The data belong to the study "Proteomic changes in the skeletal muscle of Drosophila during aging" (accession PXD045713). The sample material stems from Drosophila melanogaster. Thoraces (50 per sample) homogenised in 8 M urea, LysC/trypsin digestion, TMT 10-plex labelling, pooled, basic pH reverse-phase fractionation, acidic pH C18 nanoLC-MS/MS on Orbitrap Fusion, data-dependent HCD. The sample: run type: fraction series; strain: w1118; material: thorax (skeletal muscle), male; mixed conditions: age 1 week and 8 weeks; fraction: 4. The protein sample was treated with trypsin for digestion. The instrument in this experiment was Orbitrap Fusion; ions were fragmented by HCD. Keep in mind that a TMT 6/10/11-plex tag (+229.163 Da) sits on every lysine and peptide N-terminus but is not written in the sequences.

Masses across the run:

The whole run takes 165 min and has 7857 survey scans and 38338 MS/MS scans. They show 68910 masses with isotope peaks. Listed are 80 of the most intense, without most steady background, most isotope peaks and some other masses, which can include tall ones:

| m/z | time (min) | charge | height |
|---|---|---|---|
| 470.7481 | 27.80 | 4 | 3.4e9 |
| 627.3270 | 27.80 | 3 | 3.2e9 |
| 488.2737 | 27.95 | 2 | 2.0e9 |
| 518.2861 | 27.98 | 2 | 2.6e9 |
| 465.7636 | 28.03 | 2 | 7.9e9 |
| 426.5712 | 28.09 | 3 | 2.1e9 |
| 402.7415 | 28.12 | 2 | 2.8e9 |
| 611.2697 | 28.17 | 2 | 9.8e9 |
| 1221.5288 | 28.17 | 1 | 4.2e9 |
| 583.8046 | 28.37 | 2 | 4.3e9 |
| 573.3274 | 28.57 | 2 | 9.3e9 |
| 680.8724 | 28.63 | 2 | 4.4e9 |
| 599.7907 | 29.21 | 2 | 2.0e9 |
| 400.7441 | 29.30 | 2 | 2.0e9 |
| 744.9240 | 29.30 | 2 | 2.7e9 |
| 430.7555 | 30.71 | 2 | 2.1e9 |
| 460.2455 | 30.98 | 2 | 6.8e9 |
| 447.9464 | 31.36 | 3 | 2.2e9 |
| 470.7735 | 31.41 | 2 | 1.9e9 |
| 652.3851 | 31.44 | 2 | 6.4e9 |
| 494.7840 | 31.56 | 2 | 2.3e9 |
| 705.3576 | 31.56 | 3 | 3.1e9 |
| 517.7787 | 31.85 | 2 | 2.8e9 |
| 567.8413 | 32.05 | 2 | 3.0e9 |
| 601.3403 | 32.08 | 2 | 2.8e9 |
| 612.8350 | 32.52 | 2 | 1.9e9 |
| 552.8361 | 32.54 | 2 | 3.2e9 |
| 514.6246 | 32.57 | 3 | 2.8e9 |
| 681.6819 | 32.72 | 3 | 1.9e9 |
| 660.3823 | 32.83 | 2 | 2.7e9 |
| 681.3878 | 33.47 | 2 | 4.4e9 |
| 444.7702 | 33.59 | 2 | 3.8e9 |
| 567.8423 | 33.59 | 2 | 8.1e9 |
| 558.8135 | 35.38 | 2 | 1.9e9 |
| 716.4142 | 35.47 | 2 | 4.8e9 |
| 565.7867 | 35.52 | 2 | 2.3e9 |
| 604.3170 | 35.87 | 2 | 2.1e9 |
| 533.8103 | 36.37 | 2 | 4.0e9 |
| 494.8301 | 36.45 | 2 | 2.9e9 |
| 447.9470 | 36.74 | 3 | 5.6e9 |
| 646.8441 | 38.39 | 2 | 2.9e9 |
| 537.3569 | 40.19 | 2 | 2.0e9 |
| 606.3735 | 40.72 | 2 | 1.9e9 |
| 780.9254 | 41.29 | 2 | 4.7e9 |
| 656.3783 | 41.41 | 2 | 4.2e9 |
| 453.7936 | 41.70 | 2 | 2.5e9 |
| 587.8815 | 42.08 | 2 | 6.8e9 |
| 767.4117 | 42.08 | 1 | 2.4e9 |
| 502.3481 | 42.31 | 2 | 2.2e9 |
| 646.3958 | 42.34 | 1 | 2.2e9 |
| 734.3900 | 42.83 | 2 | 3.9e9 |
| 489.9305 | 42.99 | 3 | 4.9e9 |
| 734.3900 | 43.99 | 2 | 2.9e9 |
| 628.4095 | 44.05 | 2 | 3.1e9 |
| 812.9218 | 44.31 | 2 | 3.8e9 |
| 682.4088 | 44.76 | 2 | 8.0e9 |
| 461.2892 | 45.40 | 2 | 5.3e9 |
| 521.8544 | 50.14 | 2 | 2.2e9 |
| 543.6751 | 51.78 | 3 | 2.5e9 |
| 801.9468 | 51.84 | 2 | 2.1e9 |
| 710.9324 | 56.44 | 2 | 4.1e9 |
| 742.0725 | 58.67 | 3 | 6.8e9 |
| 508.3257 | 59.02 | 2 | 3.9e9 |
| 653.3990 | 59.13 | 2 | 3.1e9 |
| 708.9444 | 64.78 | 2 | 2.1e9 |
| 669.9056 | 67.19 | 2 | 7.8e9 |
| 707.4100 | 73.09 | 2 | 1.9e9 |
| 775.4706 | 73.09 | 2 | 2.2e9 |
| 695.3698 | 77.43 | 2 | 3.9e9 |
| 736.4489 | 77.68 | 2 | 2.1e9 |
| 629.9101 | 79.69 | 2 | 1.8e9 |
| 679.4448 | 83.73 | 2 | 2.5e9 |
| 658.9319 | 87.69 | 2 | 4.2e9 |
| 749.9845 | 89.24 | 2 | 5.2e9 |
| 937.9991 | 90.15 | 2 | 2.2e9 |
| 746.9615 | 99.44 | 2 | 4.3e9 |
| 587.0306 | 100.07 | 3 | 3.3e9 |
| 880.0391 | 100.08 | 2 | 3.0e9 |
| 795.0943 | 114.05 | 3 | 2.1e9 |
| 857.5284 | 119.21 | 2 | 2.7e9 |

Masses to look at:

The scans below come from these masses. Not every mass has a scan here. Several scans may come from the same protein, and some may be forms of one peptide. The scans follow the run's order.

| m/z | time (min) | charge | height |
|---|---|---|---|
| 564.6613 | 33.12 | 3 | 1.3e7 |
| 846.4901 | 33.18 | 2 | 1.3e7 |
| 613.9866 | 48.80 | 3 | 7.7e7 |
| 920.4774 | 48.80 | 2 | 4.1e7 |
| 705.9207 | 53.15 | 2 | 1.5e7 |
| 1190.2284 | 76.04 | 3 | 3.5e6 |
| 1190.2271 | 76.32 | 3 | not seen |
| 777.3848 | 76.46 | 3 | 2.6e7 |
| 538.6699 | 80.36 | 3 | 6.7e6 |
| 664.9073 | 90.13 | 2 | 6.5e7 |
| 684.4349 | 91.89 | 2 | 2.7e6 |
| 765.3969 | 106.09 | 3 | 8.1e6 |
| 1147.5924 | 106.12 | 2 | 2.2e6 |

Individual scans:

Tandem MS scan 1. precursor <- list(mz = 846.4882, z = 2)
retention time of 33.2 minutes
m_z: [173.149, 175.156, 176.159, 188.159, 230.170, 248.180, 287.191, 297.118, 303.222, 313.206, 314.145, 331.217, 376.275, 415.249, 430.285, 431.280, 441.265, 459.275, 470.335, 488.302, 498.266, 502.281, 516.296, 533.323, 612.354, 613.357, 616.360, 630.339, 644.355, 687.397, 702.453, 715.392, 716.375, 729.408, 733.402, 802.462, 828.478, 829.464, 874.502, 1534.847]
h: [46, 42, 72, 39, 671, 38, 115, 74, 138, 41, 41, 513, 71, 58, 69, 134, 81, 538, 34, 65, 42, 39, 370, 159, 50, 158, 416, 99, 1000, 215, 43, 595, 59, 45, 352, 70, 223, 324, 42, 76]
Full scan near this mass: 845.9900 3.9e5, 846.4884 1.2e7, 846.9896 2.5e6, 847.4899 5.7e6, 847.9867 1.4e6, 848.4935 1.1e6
Peak annotations: y(1) +K 376.275 | b(2) +KD 702.453 | b(4) +GD 874.502 | b(5)++ +E 502.281 | whole tag 230.170
Suggested sequence: KDGDEEALK (prob. 0.50); alternatively KDNEEELK (prob. 0.15)
More than one sequence is compatible with the scan.

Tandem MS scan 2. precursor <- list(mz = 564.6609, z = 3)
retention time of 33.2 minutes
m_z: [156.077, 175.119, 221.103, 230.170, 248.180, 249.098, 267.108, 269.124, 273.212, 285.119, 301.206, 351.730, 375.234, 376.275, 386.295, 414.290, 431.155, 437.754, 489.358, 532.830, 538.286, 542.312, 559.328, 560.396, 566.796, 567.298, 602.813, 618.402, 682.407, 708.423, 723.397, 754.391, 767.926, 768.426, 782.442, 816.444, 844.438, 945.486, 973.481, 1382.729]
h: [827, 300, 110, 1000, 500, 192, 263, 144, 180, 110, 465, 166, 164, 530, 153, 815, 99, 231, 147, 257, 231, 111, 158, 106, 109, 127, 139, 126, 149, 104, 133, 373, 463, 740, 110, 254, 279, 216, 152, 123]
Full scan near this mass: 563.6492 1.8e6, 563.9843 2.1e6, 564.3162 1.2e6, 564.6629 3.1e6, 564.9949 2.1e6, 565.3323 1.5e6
Peak annotations: y(1) +K 376.275 | y(2) +L 489.358 | y(3) +A 560.396 | b(2)++ +KD 351.730 | b(4)++ +GD 437.754 | b(6)++ +EE 566.796 | whole tag 230.170 | b(6)++ M+1 567.298
Suggested sequence: KDGDEEALK (prob. 0.90)

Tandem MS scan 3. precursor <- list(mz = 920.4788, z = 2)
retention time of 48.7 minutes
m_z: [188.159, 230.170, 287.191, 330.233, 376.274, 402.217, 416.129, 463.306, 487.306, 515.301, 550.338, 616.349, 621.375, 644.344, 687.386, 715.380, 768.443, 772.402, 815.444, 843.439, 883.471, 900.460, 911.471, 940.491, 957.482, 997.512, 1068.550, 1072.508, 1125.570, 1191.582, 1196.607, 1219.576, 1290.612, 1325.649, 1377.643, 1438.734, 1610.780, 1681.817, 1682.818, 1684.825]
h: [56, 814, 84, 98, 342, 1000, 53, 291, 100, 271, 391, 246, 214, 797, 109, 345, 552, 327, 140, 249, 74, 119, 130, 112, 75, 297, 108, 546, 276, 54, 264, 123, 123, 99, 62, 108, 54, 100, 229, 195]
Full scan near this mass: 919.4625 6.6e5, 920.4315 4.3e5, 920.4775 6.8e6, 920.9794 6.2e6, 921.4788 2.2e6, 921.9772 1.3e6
Peak annotations: y(1) +K 376.274 | y(2) +S 463.306 | y(3) +S 550.338 | y(4) +A 621.375 | y(5) +F 768.443 | y(6) +D 883.471 | y(7) +G 940.491 | y(8) +G 997.512 | y(9) +A 1068.550 | y(10) +G 1125.570 | y(11) +A 1196.607 | y(12) +E 1325.649 | y(13) +L 1438.734 | b(1) +G 287.191 | b(2) +D 402.217 | b(3) +L 515.301 | b(4) +E 644.344 | b(5) +A 715.380 | b(6) +G 772.402 | b(7) +A 843.439 | b(8) +G 900.460 | b(9) +G 957.482 | b(10) +D 1072.508 | b(11) +F 1219.576 | b(12) +A 1290.612 | b(13) +S 1377.643 | a(3) 487.306 | a(4) 616.349 | a(5) 687.386 | a(7) 815.444 | a(11) 1191.582 | precursor-H2O++ 911.471 | whole tag 230.170
Suggested sequence: GDLEAGAGGDFASSK (prob. 0.99)

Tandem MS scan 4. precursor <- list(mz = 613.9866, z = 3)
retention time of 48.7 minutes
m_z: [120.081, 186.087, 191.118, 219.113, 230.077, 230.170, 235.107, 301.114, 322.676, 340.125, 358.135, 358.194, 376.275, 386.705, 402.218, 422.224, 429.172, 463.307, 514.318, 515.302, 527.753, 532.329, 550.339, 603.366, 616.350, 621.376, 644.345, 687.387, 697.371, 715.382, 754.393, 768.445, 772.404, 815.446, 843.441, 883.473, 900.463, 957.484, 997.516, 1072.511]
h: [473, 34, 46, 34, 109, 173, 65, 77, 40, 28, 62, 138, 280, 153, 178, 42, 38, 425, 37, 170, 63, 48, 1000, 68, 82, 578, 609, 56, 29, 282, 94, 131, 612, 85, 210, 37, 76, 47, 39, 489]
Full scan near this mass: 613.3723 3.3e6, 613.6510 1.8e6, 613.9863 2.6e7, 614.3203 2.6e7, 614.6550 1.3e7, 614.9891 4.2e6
The same neutral mass as scan 3, at another charge and at about the same time. Shared peaks include that scan's b(10), y(1), y(2), y(3), y(4), y(5), y(6) and y(8).
Peak annotations: y(1) +K 376.275 | y(2) +S 463.307 | y(3) +S 550.339 | y(4) +A 621.376 | y(5) +F 768.445 | y(6) +D 883.473 | y(8) +GG 997.516 | b(2) +GD 402.218 | b(3) +L 515.302 | b(4) +E 644.345 | b(5) +A 715.382 | b(6) +G 772.404 | b(7) +A 843.441 | b(8) +G 900.463 | b(9) +G 957.484 | b(10) +D 1072.511 | y(3)-H2O 532.329 | y(4)-H2O 603.366 | b(5)-H2O 697.371 | b(6)-H2O 754.393 | a(4) 616.350 | a(5) 687.387 | a(7) 815.446 | internal-GAG 186.087 | internal-FA-CO 191.118 | internal-FA 219.113 | internal-GGD 230.077 | internal-AGGD 301.114 | F immonium 120.081 | whole tag 230.170
Suggested sequence: GDLEAGAGGDFASSK (prob. 0.99)

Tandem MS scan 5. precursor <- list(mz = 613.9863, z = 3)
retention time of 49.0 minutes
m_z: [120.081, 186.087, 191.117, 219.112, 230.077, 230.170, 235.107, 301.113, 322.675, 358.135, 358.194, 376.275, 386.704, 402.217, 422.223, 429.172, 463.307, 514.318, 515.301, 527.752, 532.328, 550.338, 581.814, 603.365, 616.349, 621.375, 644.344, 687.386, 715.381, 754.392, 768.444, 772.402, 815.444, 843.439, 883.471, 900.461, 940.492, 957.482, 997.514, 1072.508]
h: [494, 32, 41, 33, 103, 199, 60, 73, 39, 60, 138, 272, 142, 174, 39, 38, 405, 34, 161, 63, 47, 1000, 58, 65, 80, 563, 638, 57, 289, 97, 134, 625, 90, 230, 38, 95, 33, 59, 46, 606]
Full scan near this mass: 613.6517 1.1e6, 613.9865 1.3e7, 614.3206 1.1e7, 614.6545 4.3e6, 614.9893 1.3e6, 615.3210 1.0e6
Same precursor as scan 4 and at about the same time. Shared peaks include that scan's b(10), y(1), y(2), y(3), y(4), y(5), y(6) and y(8).
Peak annotations: y(1) +K 376.275 | y(2) +S 463.307 | y(3) +S 550.338 | y(4) +A 621.375 | y(5) +F 768.444 | y(6) +D 883.471 | y(7) +G 940.492 | y(8) +G 997.514 | b(2) +GD 402.217 | b(3) +L 515.301 | b(4) +E 644.344 | b(5) +A 715.381 | b(6) +G 772.402 | b(7) +A 843.439 | b(8) +G 900.461 | b(9) +G 957.482 | b(10) +D 1072.508 | y(3)-H2O 532.328 | y(4)-H2O 603.365 | b(6)-H2O 754.392 | a(4) 616.349 | a(5) 687.386 | a(7) 815.444 | internal-GAG 186.087 | internal-FA-CO 191.117 | internal-FA 219.112 | internal-GGD 230.077 | internal-AGGD 301.113 | F immonium 120.081 | whole tag 230.170
Suggested sequence: GDLEAGAGGDFASSK (prob. 0.99)

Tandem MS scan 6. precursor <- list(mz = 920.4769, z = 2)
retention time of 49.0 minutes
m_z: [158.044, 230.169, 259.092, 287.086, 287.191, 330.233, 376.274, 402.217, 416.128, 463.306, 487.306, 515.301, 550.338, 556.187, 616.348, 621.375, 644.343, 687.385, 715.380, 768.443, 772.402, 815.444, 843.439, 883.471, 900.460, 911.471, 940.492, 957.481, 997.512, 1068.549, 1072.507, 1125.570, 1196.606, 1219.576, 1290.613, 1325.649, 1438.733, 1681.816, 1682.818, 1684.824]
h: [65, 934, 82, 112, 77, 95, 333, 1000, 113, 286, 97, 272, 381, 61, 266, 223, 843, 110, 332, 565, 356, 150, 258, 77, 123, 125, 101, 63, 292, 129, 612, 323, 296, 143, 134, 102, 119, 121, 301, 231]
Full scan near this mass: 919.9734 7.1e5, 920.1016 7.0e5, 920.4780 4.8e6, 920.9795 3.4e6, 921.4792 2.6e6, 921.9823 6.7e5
The same neutral mass as scan 4, in a different charge state and at about the same time. Shared peaks include that scan's b(10), y(1), y(2), y(3), y(4), y(5), y(6) and y(8).
Peak annotations: y(1) +K 376.274 | y(2) +S 463.306 | y(3) +S 550.338 | y(4) +A 621.375 | y(5) +F 768.443 | y(6) +D 883.471 | y(7) +G 940.492 | y(8) +G 997.512 | y(9) +A 1068.549 | y(10) +G 1125.570 | y(11) +A 1196.606 | y(12) +E 1325.649 | y(13) +L 1438.733 | b(1) +G 287.191 | b(2) +D 402.217 | b(3) +L 515.301 | b(4) +E 644.343 | b(5) +A 715.380 | b(6) +G 772.402 | b(7) +A 843.439 | b(8) +G 900.460 | b(9) +G 957.481 | b(10) +D 1072.507 | b(11) +F 1219.576 | b(12) +A 1290.613 | a(3) 487.306 | a(4) 616.348 | a(5) 687.385 | a(7) 815.444 | precursor-H2O++ 911.471 | whole tag 230.169
Suggested sequence: GDLEAGAGGDFASSK (prob. 0.99)

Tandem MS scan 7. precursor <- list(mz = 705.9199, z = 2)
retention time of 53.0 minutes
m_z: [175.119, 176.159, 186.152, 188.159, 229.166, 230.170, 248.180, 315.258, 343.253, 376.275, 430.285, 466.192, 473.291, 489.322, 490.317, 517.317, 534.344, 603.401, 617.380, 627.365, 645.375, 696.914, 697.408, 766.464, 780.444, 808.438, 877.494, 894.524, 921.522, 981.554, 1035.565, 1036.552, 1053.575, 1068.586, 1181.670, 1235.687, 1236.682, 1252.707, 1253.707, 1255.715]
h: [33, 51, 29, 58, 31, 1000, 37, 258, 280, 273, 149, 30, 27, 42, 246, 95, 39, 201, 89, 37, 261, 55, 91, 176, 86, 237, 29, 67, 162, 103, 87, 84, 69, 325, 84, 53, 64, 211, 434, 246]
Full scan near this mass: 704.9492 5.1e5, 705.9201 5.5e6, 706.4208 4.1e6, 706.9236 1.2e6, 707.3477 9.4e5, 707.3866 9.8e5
Peak annotations: y(1) +K 376.275 | y(2) +N 490.317 | y(3) +L 603.401 | y(4) +Y 766.464 | y(5) +Q 894.524 | y(6) +S 981.554 | y(7) +S 1068.586 | b(1) +I 343.253 | b(2) +S 430.285 | b(3) +S 517.317 | b(4) +Q 645.375 | b(5) +Y 808.438 | b(6) +L 921.522 | b(7) +N 1035.565 | y(2)-NH3 473.291 | y(5)-NH3 877.494 | b(4)-H2O 627.365 | a(1) 315.258 | a(3) 489.322 | a(4) 617.380 | a(5) 780.444 | precursor-H2O++ 696.914 | precursor-NH3++ 697.408 | internal-SSQY 466.192 | whole tag 230.170
Suggested sequence: ISSQYLNK (prob. 0.99)

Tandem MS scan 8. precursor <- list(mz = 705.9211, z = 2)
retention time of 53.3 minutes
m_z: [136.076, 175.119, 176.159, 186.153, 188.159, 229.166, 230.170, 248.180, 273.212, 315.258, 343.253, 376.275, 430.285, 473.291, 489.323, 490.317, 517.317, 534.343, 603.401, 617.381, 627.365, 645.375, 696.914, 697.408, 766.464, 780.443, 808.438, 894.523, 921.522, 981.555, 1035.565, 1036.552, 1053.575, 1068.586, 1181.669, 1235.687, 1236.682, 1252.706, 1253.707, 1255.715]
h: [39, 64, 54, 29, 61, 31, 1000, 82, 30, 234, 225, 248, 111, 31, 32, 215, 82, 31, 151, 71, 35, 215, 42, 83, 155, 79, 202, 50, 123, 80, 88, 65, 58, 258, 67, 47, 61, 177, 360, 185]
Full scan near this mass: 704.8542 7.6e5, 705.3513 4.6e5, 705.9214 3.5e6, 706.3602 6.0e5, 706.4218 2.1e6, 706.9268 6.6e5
Same precursor as scan 7 and at about the same time. Shared peaks include scan 7's b(7), y(1), y(2), y(3), y(4), y(5), y(6) and y(7).
Peak annotations: y(1) +K 376.275 | y(2) +N 490.317 | y(3) +L 603.401 | y(4) +Y 766.464 | y(5) +Q 894.523 | y(6) +S 981.555 | y(7) +S 1068.586 | b(1) +I 343.253 | b(2) +S 430.285 | b(3) +S 517.317 | b(4) +Q 645.375 | b(5) +Y 808.438 | b(6) +L 921.522 | b(7) +N 1035.565 | y(2)-NH3 473.291 | b(4)-H2O 627.365 | a(1) 315.258 | a(3) 489.323 | a(4) 617.381 | a(5) 780.443 | precursor-H2O++ 696.914 | precursor-NH3++ 697.408 | Y immonium 136.076 | whole tag 230.170
Suggested sequence: ISSQYLNK (prob. 0.99)

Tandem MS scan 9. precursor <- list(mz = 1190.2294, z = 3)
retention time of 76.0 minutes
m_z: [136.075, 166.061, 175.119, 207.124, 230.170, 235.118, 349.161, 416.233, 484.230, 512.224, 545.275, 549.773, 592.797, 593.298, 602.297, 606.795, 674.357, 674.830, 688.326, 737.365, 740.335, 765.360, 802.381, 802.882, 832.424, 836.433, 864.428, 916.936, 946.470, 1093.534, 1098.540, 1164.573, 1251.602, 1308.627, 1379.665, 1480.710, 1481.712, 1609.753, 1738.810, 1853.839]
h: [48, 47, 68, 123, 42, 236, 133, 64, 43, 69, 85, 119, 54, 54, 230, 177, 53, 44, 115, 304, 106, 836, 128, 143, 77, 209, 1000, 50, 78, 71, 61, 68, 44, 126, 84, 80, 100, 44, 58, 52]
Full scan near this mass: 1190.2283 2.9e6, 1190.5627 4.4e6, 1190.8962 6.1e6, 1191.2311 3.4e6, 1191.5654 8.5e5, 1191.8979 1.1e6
Peak annotations: y(1) +R 175.119 | y(6) 674.357 | y(8) +GT 832.424 | y(9) +N 946.470 | y(10) +F 1093.534 | y(11) +A 1164.573 | y(12) +S 1251.602 | y(13) +G 1308.627 | y(14) +A 1379.665 | y(15) +T 1480.710 | y(16) +E 1609.753 | b(2) +GE 416.233 | b(3) +E 545.275 | b(4) +G 602.297 | b(5) +Y 765.360 | b(6) +V 864.428 | b(8) +PH 1098.540 | b(8)++ 549.773 | b(9)++ +N 606.795 | b(10)++ +Y 688.326 | b(12)++ +LD 802.381 | a(5) 737.365 | a(6) 836.433 | internal-PH-CO 207.124 | internal-PH 235.118 | internal-PHN 349.161 | internal-PHNY 512.224 | internal-PHNYLD 740.335 | Y immonium 136.075 | whole tag 230.170 | b(12)++ M+1 802.882 | y(15) M+1 1481.712
Suggested sequence: GEEGYVPHNYLDIDQETAGSAFNGTSGNQLR (prob. 0.99)

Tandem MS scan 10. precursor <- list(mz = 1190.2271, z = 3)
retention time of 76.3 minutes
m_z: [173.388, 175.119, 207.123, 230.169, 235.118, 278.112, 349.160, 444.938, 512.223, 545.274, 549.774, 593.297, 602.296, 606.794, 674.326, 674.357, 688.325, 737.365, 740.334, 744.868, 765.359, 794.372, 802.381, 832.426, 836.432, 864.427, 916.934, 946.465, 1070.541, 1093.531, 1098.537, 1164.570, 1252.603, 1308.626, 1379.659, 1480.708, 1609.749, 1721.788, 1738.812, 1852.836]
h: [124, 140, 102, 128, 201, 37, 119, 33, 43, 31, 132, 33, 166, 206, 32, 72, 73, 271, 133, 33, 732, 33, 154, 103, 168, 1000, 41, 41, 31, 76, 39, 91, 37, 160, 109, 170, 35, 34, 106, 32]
Same precursor as scan 9 and at about the same time. Shared peaks include that scan's y(8), y(9), y(10), y(11), y(13), y(14), y(15) and y(16).
Peak annotations: y(1) +R 175.119 | y(6) 674.357 | y(8) +GT 832.426 | y(9) +N 946.465 | y(10) +F 1093.531 | y(11) +A 1164.570 | y(13) +GS 1308.626 | y(14) +A 1379.659 | y(15) +T 1480.708 | y(16) +E 1609.749 | y(18) +DQ 1852.836 | b(3) +GEE 545.274 | b(4) +G 602.296 | b(5) +Y 765.359 | b(6) +V 864.427 | b(8) +PH 1098.537 | b(8)++ 549.774 | b(9)++ +N 606.794 | b(10)++ +Y 688.325 | b(11)++ +L 744.868 | b(12)++ +D 802.381 | a(5) 737.365 | a(6) 836.432 | a(8) 1070.541 | internal-PH-CO 207.123 | internal-PH 235.118 | internal-NY 278.112 | internal-PHN 349.160 | internal-PHNY 512.223 | internal-PHNYLD 740.334 | whole tag 230.169
Suggested sequence: GEEGYVPHNYLDIDQETAGSAFNGTSGNQLR (prob. 0.99)

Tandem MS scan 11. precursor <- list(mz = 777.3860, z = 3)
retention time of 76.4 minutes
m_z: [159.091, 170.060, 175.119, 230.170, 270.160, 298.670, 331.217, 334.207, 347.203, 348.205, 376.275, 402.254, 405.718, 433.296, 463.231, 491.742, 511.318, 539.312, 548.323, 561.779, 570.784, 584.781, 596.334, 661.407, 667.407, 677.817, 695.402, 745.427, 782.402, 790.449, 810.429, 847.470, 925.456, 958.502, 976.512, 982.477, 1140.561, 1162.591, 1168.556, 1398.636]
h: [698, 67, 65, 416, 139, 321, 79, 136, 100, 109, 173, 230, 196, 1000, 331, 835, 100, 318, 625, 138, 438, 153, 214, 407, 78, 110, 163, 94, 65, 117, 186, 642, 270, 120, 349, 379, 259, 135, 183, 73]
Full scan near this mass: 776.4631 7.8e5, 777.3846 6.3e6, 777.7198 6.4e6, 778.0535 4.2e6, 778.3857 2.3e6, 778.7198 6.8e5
Peak annotations: y(1) +K 376.275 | y(2) +G 433.296 | y(3) +D 548.323 | y(4) +L 661.407 | y(5) +E 790.449 | y(6) +G 847.470 | y(7) +E 976.512 | y(8) +W 1162.591 | b(1) +T 331.217 | b(2) +A 402.254 | b(3) +H 539.312 | b(3)++ 270.160 | b(4) +G 596.334 | b(4)++ 298.670 | b(5) +V 695.402 | b(5)++ 348.205 | b(6) +D 810.429 | b(6)++ 405.718 | b(7) +D 925.456 | b(7)++ 463.231 | b(8) +G 982.477 | b(8)++ 491.742 | b(9) +W 1168.556 | b(9)++ 584.781 | b(10)++ +W 677.817 | y(7)-H2O 958.502 | a(3) 511.318 | a(5) 667.407 | a(9) 1140.561 | W immonium 159.091 | whole tag 230.170
Suggested sequence: TAHGVDDGWWEGELDGK (prob. 0.99)

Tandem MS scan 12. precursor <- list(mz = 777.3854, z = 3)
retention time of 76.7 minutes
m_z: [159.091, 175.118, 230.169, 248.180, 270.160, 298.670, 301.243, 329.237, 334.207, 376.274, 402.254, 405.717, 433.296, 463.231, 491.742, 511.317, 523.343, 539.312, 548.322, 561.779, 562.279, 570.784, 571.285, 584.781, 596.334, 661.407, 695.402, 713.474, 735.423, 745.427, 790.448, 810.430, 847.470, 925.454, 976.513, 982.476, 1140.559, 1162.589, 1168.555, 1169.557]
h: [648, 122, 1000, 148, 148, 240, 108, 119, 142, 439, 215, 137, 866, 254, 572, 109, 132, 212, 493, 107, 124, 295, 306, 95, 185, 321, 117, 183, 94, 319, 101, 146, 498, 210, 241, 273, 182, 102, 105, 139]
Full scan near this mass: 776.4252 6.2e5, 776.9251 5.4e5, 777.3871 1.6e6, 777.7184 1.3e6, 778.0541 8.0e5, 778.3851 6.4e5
The same precursor as scan 11 and at about the same time. The peaks in common include scan 11's y(1), y(2), y(3), y(4), y(5), y(6), y(7) and y(8).
Peak annotations: y(1) +K 376.274 | y(2) +G 433.296 | y(3) +D 548.322 | y(4) +L 661.407 | y(5) +E 790.448 | y(6) +G 847.470 | y(7) +E 976.513 | y(8) +W 1162.589 | b(2) +TA 402.254 | b(3) +H 539.312 | b(3)++ 270.160 | b(4) +G 596.334 | b(4)++ 298.670 | b(5) +V 695.402 | b(6) +D 810.430 | b(6)++ 405.717 | b(7) +D 925.454 | b(7)++ 463.231 | b(8) +G 982.476 | b(8)++ 491.742 | b(9) +W 1168.555 | b(9)++ 584.781 | a(3) 511.317 | a(9) 1140.559 | W immonium 159.091 | whole tag 230.169 | b(9) M+1 1169.557
Suggested sequence: TAHGVDDGWWEGELDGK (prob. 0.99)

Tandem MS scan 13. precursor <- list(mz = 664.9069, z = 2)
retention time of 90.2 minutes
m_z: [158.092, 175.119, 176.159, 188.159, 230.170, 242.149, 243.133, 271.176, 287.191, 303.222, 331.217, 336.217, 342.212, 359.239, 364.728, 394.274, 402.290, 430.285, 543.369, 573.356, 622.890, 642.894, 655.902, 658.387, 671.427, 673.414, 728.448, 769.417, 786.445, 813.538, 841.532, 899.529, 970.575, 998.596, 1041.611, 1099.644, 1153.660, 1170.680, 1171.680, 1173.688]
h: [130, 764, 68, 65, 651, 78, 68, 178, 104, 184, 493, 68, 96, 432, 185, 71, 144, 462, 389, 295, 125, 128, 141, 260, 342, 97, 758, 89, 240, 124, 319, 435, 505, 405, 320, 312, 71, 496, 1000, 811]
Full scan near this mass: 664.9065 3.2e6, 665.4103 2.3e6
Peak annotations: y(1) +R 175.119 | y(3) +AL 359.239 | y(6) +GLE 658.387 | y(7) +Q 786.445 | y(8) +L 899.529 | y(9) +V 998.596 | b(1) +T 331.217 | b(2) +V 430.285 | b(3) +L 543.369 | b(4) +Q 671.427 | b(5) +G 728.448 | b(6) +L 841.532 | b(7) +E 970.575 | b(8) +A 1041.611 | y(1)-NH3 158.092 | y(2)-NH3 271.176 | y(3)-NH3 342.212 | y(7)-NH3 769.417 | a(1) 303.222 | a(2) 402.290 | a(6) 813.538 | precursor-H2O++ 655.902 | internal-LQ 242.149 | internal-LE 243.133 | whole tag 230.170
Suggested sequence: TVLQGLEALR (prob. 0.99)

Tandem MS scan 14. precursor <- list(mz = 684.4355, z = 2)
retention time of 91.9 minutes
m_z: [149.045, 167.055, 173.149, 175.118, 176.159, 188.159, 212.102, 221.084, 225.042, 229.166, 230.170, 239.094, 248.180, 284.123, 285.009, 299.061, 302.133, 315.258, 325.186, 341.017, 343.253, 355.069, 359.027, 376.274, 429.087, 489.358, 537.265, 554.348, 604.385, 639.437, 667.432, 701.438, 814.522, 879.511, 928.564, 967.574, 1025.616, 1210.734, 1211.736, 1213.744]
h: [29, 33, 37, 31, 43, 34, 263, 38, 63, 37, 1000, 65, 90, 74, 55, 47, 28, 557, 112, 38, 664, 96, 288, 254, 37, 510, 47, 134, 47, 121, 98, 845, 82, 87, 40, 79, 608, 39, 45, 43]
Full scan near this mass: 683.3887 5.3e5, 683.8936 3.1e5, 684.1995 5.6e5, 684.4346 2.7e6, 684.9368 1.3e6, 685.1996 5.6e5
Peak annotations: y(1) +K 376.274 | y(2) +I 489.358 | y(3) +D 604.385 | y(4) +P 701.438 | y(5) +I 814.522 | y(6) +N 928.564 | y(7) +P 1025.616 | b(1) +I 343.253 | b(3) +PN 554.348 | b(4) +I 667.432 | b(6) +PD 879.511 | a(1) 315.258 | a(4) 639.437 | internal-PN 212.102 | internal-PNI 325.186 | internal-PNIPD 537.265 | whole tag 230.170
Suggested sequence: IPNIPDIK (prob. 0.99)

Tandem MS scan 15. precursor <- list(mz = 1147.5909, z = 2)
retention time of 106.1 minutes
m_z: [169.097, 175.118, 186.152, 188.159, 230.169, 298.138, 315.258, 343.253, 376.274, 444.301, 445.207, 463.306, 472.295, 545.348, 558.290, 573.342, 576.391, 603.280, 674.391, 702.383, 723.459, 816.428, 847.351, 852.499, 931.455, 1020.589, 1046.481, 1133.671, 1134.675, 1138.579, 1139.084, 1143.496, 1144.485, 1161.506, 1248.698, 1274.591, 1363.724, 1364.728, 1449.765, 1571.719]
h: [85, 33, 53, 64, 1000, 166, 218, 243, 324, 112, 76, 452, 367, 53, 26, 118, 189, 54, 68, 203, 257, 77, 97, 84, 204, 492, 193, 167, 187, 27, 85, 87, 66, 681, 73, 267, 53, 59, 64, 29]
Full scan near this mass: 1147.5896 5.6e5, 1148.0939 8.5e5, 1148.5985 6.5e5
Peak annotations: y(1) +K 376.274 | y(2) +S 463.306 | y(3) +L 576.391 | y(4) +F 723.459 | y(5) +E 852.499 | y(7) +PA 1020.589 | y(8) +L 1133.671 | y(9) +D 1248.698 | y(10) +D 1363.724 | b(1) +L 343.253 | b(2) +E 472.295 | b(3) +T 573.342 | b(4) +E 702.383 | b(5) +N 816.428 | b(6) +D 931.455 | b(7) +D 1046.481 | b(8) +D 1161.506 | b(9) +L 1274.591 | b(12) +PAE 1571.719 | b(8)-H2O 1143.496 | b(8)-NH3 1144.485 | a(1) 315.258 | a(2) 444.301 | a(3) 545.348 | a(4) 674.391 | precursor-H2O++ 1138.579 | precursor-NH3++ 1139.084 | internal-PA 169.097 | internal-PAE 298.138 | internal-PAEF 445.207 | internal-PAEFL 558.290 | whole tag 230.169 | y(8) M+1 1134.675 | y(10) M+1 1364.728
Suggested sequence: LETENDDDLPAEFLSK (prob. 0.99)

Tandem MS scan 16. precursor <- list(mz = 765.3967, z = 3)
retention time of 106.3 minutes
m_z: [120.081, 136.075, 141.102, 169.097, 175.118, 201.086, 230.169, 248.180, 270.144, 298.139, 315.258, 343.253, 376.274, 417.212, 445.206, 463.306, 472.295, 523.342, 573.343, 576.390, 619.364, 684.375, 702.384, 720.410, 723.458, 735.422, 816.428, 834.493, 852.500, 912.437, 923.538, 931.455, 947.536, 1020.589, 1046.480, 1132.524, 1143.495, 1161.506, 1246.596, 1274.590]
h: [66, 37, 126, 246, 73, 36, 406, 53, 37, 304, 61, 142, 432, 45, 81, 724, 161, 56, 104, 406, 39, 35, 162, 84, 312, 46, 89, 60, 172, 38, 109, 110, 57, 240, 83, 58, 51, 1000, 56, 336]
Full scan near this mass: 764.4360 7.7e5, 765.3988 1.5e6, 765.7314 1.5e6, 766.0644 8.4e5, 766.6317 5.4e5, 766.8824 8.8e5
Same neutral mass as scan 15, at another charge and at about the same time. Recurring here: that scan's b(8), b(9), y(1), y(2), y(3), y(4), y(5) and y(7).
Peak annotations: y(1) +K 376.274 | y(2) +S 463.306 | y(3) +L 576.390 | y(4) +F 723.458 | y(5) +E 852.500 | y(6) +A 923.538 | y(7) +P 1020.589 | b(1) +L 343.253 | b(2) +E 472.295 | b(3) +T 573.343 | b(4) +E 702.384 | b(5) +N 816.428 | b(6) +D 931.455 | b(7) +D 1046.480 | b(8) +D 1161.506 | b(9) +L 1274.590 | y(5)-H2O 834.493 | b(4)-H2O 684.375 | b(8)-H2O 1143.495 | a(1) 315.258 | a(9) 1246.596 | internal-PA-CO 141.102 | internal-PA 169.097 | internal-AE 201.086 | internal-PAE 298.139 | internal-PAEF 445.206 | F immonium 120.081 | whole tag 230.169
Suggested sequence: LETENDDDLPAEFLSK (prob. 0.99)

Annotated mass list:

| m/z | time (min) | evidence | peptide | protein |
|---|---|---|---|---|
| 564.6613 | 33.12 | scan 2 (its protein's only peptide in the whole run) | KDGDEEALK | Cdc37 (rests on one peptide) |
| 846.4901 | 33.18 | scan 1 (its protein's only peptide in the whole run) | KDGDEEALK (uncertain) | Cdc37, if the peptide is right (rests on one peptide) |
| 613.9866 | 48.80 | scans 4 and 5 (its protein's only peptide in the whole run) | GDLEAGAGGDFASSK | GH22266p (Q9W0L6) (rests on one peptide) |
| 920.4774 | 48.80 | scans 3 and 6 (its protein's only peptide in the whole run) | GDLEAGAGGDFASSK | GH22266p (Q9W0L6) (rests on one peptide) |
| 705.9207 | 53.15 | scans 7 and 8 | ISSQYLNK | nwk |
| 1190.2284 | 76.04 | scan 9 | GEEGYVPHNYLDIDQETAGSAFNGTSGNQLR | nwk |
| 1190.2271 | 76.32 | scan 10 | GEEGYVPHNYLDIDQETAGSAFNGTSGNQLR | nwk |
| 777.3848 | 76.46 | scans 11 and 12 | TAHGVDDGWWEGELDGK | nwk |
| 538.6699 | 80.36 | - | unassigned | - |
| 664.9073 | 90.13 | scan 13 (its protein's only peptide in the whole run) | TVLQGLEALR | Klc (rests on one peptide) |
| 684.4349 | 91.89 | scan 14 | IPNIPDIK | nwk |
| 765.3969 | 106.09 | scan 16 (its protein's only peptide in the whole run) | LETENDDDLPAEFLSK | Oga (rests on one peptide) |
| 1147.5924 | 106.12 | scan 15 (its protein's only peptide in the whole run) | LETENDDDLPAEFLSK | Oga (rests on one peptide) |

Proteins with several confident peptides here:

- Scans 7, 8, 9, 10, 11, 12 and 14: 4 peptides of Protein nervous wreck (nwk, X2JAU8). These scans cover residues 60-67, 69-76, 588-618 and 691-707 of its 1075 residues.